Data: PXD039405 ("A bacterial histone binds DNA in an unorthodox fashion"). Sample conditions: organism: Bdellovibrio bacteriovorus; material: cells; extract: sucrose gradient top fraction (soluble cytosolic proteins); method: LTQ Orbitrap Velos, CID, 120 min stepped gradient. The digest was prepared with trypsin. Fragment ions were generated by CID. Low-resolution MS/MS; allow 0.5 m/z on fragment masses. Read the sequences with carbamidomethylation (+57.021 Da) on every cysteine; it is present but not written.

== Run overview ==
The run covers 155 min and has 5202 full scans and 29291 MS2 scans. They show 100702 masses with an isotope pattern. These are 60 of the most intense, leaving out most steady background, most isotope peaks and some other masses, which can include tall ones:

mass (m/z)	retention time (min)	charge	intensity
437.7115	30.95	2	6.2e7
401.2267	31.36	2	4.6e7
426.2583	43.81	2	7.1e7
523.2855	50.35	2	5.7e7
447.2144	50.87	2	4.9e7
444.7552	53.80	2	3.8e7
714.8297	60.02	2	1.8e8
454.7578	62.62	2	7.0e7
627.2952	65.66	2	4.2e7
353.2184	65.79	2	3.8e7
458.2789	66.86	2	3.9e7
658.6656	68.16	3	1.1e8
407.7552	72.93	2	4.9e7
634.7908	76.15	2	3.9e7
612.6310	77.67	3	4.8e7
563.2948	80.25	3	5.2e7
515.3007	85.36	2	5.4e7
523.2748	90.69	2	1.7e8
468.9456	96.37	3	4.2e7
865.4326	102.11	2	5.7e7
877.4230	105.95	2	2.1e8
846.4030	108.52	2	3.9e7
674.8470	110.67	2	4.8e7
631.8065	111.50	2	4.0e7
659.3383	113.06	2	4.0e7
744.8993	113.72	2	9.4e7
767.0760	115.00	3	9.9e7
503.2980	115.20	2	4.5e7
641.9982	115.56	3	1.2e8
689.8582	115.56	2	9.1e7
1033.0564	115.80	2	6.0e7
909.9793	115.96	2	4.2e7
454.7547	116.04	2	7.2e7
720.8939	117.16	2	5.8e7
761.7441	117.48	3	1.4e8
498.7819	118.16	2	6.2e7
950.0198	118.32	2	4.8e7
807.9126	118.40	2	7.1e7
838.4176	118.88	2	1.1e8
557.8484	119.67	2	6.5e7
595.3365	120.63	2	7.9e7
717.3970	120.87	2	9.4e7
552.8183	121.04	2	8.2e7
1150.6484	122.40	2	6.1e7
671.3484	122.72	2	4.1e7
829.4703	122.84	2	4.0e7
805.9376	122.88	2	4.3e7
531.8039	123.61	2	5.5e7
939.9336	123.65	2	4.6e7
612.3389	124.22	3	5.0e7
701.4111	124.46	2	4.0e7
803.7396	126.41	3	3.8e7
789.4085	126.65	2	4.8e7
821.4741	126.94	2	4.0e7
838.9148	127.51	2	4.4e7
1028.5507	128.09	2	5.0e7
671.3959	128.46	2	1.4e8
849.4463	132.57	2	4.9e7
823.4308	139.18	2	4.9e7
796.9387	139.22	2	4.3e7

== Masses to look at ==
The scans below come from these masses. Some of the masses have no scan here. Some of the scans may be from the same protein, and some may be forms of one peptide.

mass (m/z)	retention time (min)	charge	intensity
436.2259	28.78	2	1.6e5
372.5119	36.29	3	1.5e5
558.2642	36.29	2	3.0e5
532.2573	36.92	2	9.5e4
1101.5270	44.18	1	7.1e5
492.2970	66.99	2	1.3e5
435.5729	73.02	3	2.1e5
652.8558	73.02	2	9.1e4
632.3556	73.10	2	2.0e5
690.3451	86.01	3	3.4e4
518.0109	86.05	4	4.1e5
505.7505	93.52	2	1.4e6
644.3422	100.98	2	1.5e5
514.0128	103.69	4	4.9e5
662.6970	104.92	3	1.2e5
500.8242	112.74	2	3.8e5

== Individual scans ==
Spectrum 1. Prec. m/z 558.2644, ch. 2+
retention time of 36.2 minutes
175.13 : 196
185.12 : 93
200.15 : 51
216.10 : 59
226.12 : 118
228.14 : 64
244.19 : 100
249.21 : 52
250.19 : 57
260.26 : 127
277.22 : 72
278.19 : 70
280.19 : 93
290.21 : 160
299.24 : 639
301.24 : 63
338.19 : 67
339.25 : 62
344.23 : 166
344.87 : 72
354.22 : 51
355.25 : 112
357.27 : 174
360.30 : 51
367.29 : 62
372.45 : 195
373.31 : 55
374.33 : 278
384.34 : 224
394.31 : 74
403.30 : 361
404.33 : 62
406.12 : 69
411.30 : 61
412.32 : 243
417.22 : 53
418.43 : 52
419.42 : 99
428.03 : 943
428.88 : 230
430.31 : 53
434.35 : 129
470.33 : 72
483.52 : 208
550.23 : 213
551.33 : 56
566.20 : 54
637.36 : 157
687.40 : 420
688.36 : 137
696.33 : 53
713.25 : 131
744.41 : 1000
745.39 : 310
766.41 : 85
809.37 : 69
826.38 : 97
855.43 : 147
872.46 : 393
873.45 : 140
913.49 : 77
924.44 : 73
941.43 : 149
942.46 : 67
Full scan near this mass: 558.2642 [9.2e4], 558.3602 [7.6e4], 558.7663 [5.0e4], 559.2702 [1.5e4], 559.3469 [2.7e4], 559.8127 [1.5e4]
Labelled peaks: 175.13 (y1), 216.10 (a2), 226.12 (b2-H2O), 244.19 (b2), 290.21 (y2), 344.23 (a3 or y5 2+), 354.22 (b3-H2O), 355.25 (b3-NH3), 357.27 (b6 2+), 403.30 (y3), 404.33 (y3 isotope), 411.30 (b4-H2O), 550.23 (y4), 551.33 (y4 isotope), 566.20 (b5), 687.40 (y5), 688.36 (y5 isotope), 696.33 (b6-NH3), 713.25 (b6), 744.41 (y6), 745.39 (y6 isotope), 809.37 (b7-NH3), 826.38 (b7), 855.43 (y7-NH3), 872.46 (y7), 873.45 (y7 isotope), 913.49 (a8), 924.44 (b8-NH3), 941.43 (b8), 942.46 (b8 isotope)
Best candidate: NEQGHFIDR [very high]

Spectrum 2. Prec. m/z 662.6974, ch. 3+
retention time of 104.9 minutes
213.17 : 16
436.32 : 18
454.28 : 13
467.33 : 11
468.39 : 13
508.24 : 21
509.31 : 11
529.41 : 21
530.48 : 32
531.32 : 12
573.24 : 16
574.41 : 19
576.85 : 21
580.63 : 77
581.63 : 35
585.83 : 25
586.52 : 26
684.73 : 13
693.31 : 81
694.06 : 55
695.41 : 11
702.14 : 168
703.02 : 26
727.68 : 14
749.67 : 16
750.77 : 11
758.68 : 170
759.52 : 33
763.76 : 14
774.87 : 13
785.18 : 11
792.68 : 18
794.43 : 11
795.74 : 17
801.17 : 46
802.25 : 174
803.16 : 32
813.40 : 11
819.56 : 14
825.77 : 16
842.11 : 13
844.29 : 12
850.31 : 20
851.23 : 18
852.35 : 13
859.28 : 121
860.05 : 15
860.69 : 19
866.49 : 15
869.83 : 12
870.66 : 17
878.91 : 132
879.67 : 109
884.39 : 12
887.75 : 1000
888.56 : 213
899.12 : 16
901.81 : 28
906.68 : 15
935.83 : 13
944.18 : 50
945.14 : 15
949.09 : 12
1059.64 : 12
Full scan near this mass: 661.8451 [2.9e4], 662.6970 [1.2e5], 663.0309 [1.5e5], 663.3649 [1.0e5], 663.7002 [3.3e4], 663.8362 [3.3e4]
Labelled peaks: 508.24 (y4), 530.48 (y9 2+), 580.63 (y10 2+), 693.31 (y12-NH3 2+ or y12-H2O 2+), 702.14 (y12 2+), 758.68 (y13 2+), 802.25 (y14 2+), 859.28 (y7 or y15 2+), 878.91 (y16-NH3 2+ or y16-H2O 2+), 887.75 (y16 2+), 944.18 (y17 2+)
Best candidate: VLGNSIQNTSLTLHYGLR [very high]

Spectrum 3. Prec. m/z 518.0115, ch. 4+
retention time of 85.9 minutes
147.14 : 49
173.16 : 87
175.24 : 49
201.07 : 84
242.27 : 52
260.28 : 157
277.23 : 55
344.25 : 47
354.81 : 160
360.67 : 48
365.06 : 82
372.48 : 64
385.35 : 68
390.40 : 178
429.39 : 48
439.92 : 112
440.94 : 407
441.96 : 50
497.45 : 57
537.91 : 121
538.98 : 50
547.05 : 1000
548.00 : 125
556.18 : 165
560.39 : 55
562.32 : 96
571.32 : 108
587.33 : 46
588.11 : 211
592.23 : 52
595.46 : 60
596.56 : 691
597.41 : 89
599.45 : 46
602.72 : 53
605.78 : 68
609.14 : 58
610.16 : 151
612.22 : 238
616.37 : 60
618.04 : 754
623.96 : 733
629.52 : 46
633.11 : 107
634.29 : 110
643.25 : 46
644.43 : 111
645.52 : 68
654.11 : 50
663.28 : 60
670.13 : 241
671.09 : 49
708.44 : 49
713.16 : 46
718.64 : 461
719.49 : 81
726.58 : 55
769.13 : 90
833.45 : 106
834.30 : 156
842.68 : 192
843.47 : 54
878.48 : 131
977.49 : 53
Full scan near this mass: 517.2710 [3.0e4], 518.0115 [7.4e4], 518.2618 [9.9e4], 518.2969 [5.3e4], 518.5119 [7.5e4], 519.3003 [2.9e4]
Labelled peaks: 173.16 (a2), 175.24 (y1), 201.07 (b2), 354.81 (y6 2+), 365.06 (y10 3+), 390.40 (y7 2+), 439.92 (b8 2+), 440.94 (y8 2+), 537.91 (y10-H2O 2+), 547.05 (y10 2+), 562.32 (y15 3+), 571.32 (y5), 595.46 (b11 2+), 596.56 (y11 2+), 616.37 (b6-H2O), 623.96 (y17 3+), 634.29 (b6), 670.13 (y12 2+), 708.44 (y6), 718.64 (y13 2+), 769.13 (y14 2+), 833.45 (y15-H2O 2+), 842.68 (y15 2+), 878.48 (b8), 977.49 (b9)
Best candidate: SLGQM(ox)TPFVVLTAHGDHSR [very high]

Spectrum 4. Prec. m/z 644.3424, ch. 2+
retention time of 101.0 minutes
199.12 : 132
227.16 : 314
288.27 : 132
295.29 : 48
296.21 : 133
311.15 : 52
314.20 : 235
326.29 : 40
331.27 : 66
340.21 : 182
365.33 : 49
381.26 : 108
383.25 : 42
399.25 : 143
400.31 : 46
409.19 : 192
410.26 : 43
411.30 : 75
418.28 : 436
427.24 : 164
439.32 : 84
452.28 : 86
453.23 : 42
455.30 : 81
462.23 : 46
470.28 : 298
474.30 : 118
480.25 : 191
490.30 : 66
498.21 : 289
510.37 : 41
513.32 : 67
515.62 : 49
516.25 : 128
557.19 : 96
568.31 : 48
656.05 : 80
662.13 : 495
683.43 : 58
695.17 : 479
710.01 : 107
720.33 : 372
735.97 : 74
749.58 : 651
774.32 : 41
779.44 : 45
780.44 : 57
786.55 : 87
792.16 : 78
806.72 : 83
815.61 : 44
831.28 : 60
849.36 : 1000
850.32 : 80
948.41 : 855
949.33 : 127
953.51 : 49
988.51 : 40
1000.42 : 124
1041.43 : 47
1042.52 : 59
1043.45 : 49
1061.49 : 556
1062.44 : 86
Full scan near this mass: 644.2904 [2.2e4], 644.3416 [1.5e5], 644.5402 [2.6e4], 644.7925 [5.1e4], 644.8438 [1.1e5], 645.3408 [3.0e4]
Labelled peaks: 199.12 (a2), 227.16 (b2), 288.27 (y2), 340.21 (b3), 411.30 (a4), 439.32 (b4), 490.30 (y4), 568.31 (b5), 683.43 (b6), 720.33 (y6), 780.44 (b7-H2O), 831.28 (y7-H2O), 849.36 (y7), 850.32 (y7 isotope), 948.41 (y8), 949.33 (y8 isotope), 1000.42 (b9), 1061.49 (y9), 1062.44 (y9 isotope)
Best candidate: LLIVEDDSDIR [very high]

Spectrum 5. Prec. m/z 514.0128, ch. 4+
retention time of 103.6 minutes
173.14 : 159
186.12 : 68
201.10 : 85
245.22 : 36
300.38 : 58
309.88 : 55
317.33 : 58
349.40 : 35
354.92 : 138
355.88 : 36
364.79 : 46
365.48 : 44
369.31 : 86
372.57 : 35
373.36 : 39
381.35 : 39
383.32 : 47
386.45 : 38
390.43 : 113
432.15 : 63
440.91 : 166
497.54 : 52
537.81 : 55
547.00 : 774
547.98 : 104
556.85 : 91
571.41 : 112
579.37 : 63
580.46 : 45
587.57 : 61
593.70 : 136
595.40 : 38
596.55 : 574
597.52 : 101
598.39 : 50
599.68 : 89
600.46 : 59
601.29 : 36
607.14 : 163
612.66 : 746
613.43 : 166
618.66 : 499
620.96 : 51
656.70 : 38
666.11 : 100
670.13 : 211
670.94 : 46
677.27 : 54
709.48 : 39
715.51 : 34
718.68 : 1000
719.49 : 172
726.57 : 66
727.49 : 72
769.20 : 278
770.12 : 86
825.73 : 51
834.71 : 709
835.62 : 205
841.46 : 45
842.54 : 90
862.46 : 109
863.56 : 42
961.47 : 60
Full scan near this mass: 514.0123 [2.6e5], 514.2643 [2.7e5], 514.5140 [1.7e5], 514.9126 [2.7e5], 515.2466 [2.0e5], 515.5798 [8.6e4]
Compared with scan 3, this peptide measures about 15.99 Da lighter. The peaks in common include scan 3's y6 2+, y7 2+, y8 2+, y10 2+, y11 2+, y12 2+, y13 2+ and y14 2+. Shifted by that mass, divided by the ion's charge: that scan's b9 to 961.47, y15 2+ to 834.71, y15 3+ to 556.85.
Labelled peaks: 173.14 (a2), 201.10 (b2), 245.22 (y2-NH3), 354.92 (y6 2+), 369.31 (b4-NH3), 386.45 (b4), 390.43 (y7 2+), 440.91 (y8 2+), 547.00 (y10 2+), 556.85 (y15 3+), 571.41 (y5), 596.55 (y11 2+), 599.68 (y16 3+), 618.66 (y17 3+ or b6), 670.13 (y12 2+), 715.51 (b7), 718.68 (y13 2+), 769.20 (y14 2+), 834.71 (y15 2+), 862.46 (b8 or y8-H2O), 961.47 (b9)
Best candidate: SLGQMTPFVVLTAHGDHSR [very high]

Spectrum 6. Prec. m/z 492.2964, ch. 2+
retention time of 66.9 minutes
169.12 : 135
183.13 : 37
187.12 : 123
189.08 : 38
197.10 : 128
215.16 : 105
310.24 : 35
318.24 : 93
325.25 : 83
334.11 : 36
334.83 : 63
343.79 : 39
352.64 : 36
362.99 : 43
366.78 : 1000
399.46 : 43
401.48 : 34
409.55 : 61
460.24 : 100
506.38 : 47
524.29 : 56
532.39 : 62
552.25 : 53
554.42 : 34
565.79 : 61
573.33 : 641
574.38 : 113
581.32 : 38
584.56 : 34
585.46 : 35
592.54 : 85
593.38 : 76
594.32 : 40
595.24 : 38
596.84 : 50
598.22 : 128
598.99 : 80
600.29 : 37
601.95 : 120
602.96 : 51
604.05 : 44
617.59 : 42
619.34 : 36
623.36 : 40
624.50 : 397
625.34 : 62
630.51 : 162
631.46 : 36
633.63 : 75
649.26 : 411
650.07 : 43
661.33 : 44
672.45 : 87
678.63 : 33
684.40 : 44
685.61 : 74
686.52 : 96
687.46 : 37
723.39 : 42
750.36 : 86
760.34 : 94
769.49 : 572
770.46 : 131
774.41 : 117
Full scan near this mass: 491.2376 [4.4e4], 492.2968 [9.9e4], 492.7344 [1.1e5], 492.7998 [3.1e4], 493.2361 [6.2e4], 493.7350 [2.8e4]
Labelled peaks: 187.12 (a2), 197.10 (b2-H2O), 215.16 (b2), 460.24 (y4), 506.38 (b5-H2O), 524.29 (b5), 573.33 (y5), 574.38 (y5 isotope), 581.32 (b6), 672.45 (y6), 769.49 (y7), 770.46 (y7 isotope)
Best candidate: TLPVLGQQK [high]

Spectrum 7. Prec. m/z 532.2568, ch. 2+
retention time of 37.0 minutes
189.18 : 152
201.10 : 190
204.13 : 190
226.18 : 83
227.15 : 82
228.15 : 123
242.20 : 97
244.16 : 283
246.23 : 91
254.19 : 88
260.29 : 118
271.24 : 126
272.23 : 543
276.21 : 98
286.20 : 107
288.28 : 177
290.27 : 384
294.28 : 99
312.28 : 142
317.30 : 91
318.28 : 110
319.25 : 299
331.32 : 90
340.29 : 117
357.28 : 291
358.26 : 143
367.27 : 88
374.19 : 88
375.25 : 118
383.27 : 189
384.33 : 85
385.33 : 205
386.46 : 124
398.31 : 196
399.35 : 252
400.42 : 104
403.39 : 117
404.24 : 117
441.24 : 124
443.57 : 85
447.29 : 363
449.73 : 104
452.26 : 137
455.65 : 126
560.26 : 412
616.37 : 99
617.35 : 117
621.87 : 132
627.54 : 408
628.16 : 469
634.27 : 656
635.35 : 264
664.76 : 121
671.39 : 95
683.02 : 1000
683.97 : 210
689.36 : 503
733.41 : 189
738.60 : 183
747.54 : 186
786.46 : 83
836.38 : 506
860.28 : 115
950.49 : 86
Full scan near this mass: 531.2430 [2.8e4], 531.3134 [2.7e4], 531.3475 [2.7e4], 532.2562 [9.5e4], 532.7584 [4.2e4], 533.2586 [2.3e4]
Labelled peaks: 204.13 (y2), 228.15 (b2), 319.25 (y3), 375.25 (b3), 447.29 (y4), 560.26 (y5), 617.35 (b5), 671.39 (y6-H2O), 689.36 (y6), 836.38 (y7), 950.49 (y8)
Best candidate: LNM(ox)EIQDGK [very high]

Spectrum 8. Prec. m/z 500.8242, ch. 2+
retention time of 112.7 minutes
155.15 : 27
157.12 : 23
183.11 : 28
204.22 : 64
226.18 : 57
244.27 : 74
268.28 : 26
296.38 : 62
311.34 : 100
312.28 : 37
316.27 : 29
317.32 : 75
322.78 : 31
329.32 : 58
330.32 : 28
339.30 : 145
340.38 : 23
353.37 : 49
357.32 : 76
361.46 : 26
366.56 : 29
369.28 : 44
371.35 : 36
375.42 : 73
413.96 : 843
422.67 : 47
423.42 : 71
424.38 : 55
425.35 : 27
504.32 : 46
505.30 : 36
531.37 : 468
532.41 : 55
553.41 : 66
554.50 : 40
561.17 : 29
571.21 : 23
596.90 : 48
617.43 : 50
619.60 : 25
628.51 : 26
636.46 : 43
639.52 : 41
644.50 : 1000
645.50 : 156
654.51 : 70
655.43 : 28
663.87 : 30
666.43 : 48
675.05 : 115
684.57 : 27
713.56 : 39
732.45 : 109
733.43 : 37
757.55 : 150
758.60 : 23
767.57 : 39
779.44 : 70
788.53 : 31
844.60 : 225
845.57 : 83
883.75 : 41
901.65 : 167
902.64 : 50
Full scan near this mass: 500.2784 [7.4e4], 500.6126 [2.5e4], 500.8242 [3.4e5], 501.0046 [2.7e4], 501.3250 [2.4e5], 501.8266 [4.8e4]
Labelled peaks: 157.12 (b2), 204.22 (y2), 226.18 (b3-H2O), 244.27 (b3), 317.32 (y3), 329.32 (a4), 339.30 (b4-H2O), 357.32 (b4), 413.96 (y8-H2O 2+), 531.37 (y5), 532.41 (y5 isotope), 553.41 (b6-H2O), 644.50 (y6), 645.50 (y6 isotope), 666.43 (b7-H2O), 684.57 (b7), 757.55 (y7), 758.60 (y7 isotope), 844.60 (y8), 845.57 (y8 isotope), 901.65 (y9), 902.64 (y9 isotope)
Best candidate: VGSIITILGK [very high]

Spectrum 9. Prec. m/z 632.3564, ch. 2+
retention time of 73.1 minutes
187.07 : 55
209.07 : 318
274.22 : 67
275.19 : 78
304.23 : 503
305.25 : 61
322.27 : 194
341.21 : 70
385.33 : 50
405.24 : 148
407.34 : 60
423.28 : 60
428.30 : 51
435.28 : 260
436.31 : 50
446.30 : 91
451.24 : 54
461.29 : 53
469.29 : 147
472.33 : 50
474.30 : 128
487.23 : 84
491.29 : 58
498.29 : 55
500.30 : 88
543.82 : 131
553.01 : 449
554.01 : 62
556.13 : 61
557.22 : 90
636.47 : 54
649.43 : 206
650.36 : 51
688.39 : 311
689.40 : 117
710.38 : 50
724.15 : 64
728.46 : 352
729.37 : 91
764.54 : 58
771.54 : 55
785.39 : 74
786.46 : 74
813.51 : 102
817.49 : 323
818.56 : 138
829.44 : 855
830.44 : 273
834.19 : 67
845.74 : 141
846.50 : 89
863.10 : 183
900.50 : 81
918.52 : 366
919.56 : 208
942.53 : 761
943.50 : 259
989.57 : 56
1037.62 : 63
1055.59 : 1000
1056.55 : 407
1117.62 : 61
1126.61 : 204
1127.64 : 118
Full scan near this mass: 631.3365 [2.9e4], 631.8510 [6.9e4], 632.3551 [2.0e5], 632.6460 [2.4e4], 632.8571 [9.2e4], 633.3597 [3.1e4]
Labelled peaks: 209.07 (b2), 275.19 (y3), 304.23 (b3-H2O), 322.27 (b3), 407.34 (a4), 435.28 (b4), 436.31 (b4 isotope), 461.29 (y5), 500.30 (y6-H2O), 649.43 (b6), 650.36 (b6 isotope), 710.38 (y8-H2O), 728.46 (y8), 729.37 (y8 isotope), 785.39 (b8-H2O), 786.46 (b8-NH3), 829.44 (y9), 830.44 (y9 isotope), 942.53 (y10), 943.50 (y10 isotope), 989.57 (b10), 1037.62 (y11-H2O), 1055.59 (y11), 1056.55 (y11 isotope), 1117.62 (b12), 1126.61 (y12), 1127.64 (y12 isotope)
Best candidate: HALLTLPGGEGAK [very high]

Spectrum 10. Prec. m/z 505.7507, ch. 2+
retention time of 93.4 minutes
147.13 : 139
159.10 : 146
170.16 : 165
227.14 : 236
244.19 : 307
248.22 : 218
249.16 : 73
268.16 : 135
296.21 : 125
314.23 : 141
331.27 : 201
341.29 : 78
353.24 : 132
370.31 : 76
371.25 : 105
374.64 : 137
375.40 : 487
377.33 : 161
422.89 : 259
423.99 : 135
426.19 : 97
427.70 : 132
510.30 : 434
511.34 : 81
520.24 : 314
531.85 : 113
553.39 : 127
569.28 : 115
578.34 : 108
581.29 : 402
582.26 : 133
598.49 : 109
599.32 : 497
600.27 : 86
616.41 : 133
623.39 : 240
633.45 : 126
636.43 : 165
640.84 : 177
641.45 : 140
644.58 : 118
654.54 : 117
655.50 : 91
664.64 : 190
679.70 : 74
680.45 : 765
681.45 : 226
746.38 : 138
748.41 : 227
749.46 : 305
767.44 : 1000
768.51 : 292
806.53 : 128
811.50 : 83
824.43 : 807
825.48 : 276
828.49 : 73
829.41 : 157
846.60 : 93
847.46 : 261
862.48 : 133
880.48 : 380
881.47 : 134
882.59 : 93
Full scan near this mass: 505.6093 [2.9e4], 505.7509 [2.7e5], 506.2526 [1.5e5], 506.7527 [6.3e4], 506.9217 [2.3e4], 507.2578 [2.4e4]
Labelled peaks: 147.13 (y1), 244.19 (b2), 248.22 (y2), 331.27 (b3), 370.31 (b4-H2O), 510.30 (y4), 511.34 (y4 isotope), 616.41 (b6), 623.39 (y5), 680.45 (y6), 681.45 (y6 isotope), 767.44 (y7), 768.51 (y7 isotope), 824.43 (y8), 825.48 (y8 isotope)
Best candidate: WGSGIDFTK [very high]

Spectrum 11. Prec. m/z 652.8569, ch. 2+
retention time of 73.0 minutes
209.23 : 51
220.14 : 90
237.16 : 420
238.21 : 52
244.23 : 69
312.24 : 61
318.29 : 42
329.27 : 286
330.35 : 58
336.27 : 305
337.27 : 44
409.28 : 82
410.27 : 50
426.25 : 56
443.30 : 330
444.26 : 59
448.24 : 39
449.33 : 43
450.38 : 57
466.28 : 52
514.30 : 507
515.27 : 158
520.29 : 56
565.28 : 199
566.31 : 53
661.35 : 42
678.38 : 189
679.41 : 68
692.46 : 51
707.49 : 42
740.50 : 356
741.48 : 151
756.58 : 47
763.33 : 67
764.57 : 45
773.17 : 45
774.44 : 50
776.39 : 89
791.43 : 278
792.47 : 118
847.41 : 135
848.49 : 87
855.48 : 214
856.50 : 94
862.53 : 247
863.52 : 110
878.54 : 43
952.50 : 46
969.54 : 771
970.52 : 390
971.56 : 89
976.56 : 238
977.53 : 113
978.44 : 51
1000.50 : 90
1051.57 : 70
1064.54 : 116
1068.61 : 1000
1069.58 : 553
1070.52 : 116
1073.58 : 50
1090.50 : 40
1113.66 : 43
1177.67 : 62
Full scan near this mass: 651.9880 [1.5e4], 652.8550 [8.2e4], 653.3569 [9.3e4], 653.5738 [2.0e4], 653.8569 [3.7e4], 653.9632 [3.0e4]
Labelled peaks: 209.23 (a2), 220.14 (b2-NH3), 237.16 (b2), 312.24 (y3-NH3), 318.29 (b3-H2O), 329.27 (y3), 336.27 (b3), 426.25 (y4-NH3), 443.30 (y4), 444.26 (y4 isotope), 450.38 (b4), 514.30 (y5), 515.27 (y5 isotope), 565.28 (b5), 566.31 (b5 isotope), 661.35 (b6-NH3), 678.38 (b6), 679.41 (b6 isotope), 740.50 (y7), 741.48 (y7 isotope), 774.44 (b7-NH3), 791.43 (b7), 792.47 (b7 isotope), 855.48 (y8), 856.50 (y8 isotope), 862.53 (b8), 863.52 (b8 isotope), 952.50 (y9-NH3), 969.54 (y9), 970.52 (y9 isotope), 976.56 (b9), 977.53 (b9 isotope), 1051.57 (y10-NH3), 1068.61 (y10), 1069.58 (y10 isotope), 1073.58 (b10), 1113.66 (b11-NH3)
Best candidate: VHVNDLLANPGR [very high]

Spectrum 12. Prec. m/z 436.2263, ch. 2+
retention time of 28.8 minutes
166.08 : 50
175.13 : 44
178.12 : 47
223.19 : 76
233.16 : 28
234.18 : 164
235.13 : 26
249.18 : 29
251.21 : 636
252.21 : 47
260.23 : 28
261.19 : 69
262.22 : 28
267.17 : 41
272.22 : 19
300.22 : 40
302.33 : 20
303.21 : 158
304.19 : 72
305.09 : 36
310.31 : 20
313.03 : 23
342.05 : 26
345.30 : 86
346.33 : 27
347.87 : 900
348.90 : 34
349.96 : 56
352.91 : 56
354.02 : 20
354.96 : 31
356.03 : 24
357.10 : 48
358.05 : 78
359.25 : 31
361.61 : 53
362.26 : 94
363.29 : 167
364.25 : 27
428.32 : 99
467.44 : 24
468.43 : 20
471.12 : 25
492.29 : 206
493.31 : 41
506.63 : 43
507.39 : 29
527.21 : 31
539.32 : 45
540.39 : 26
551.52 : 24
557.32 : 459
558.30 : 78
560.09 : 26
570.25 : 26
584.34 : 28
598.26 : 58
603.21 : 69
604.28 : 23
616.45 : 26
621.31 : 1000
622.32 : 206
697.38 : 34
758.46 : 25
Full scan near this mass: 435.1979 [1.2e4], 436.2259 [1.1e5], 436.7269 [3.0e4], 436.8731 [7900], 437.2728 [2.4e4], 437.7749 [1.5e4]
Labelled peaks: 175.13 (y1), 223.19 (a2), 233.16 (b2-H2O), 234.18 (b2-NH3), 251.21 (b2), 345.30 (y3), 362.26 (b3-H2O), 363.29 (b3-NH3), 364.25 (b3-NH3 isotope), 492.29 (y4), 493.31 (y4 isotope), 527.21 (b4), 584.34 (b5), 621.31 (y5), 622.32 (y5 isotope), 697.38 (b6), 758.46 (y6)
Best candidate: LHEM(ox)GLR [very high]

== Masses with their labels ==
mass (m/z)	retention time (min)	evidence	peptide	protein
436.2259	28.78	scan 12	LHEM(ox)GLR	feoA
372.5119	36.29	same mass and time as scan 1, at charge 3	NEQGHFIDR	purQ
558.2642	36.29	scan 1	NEQGHFIDR	purQ
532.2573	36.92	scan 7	LNM(ox)EIQDGK	hyuB
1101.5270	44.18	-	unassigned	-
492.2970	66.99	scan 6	TLPVLGQQK	hyuB
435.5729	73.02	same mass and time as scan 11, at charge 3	VHVNDLLANPGR	purQ
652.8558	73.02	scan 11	VHVNDLLANPGR	purQ
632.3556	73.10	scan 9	HALLTLPGGEGAK	hyuB
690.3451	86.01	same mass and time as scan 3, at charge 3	SLGQM(ox)TPFVVLTAHGDHSR	Two-component response regulator (Q6MR02)
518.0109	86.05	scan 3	SLGQM(ox)TPFVVLTAHGDHSR	Two-component response regulator (Q6MR02)
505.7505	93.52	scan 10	WGSGIDFTK	Uncharacterized protein (Q6MNX3)
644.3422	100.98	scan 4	LLIVEDDSDIR	Two-component response regulator (Q6MR02)
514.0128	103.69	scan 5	SLGQMTPFVVLTAHGDHSR	Two-component response regulator (Q6MR02)
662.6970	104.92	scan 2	VLGNSIQNTSLTLHYGLR	Uncharacterized protein (Q6MNX3)
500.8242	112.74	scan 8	VGSIITILGK	feoA

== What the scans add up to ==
- Scans 1 and 11: 2 peptides of Phosphoribosylformylglycinamidine synthase I (purQ, Q6MIZ1). These scans cover residues 26-37 and 113-121 of its 239 residues.
- Scans 2 and 10: 2 peptides of Uncharacterized protein (Bd1104, Q6MNX3). These scans cover residues 62-70 and 171-188 of its 286 residues.
- Scans 3, 4 and 5: 2 peptides of Two-component response regulator (Bd0299, Q6MR02). These scans cover residues 11-21 and 76-94 of its 167 residues.
- Scans 6, 7 and 9: 3 peptides of N-methylhydantoinase B (hyuB, Q6MP11). These scans cover residues 212-220, 331-343 and 437-445 of its 466 residues.
- Scans 8 and 12: 2 peptides of Putative ferrous iron transport protein A (feoA, Q6MLY7). These scans cover residues 29-45 of its 76 residues.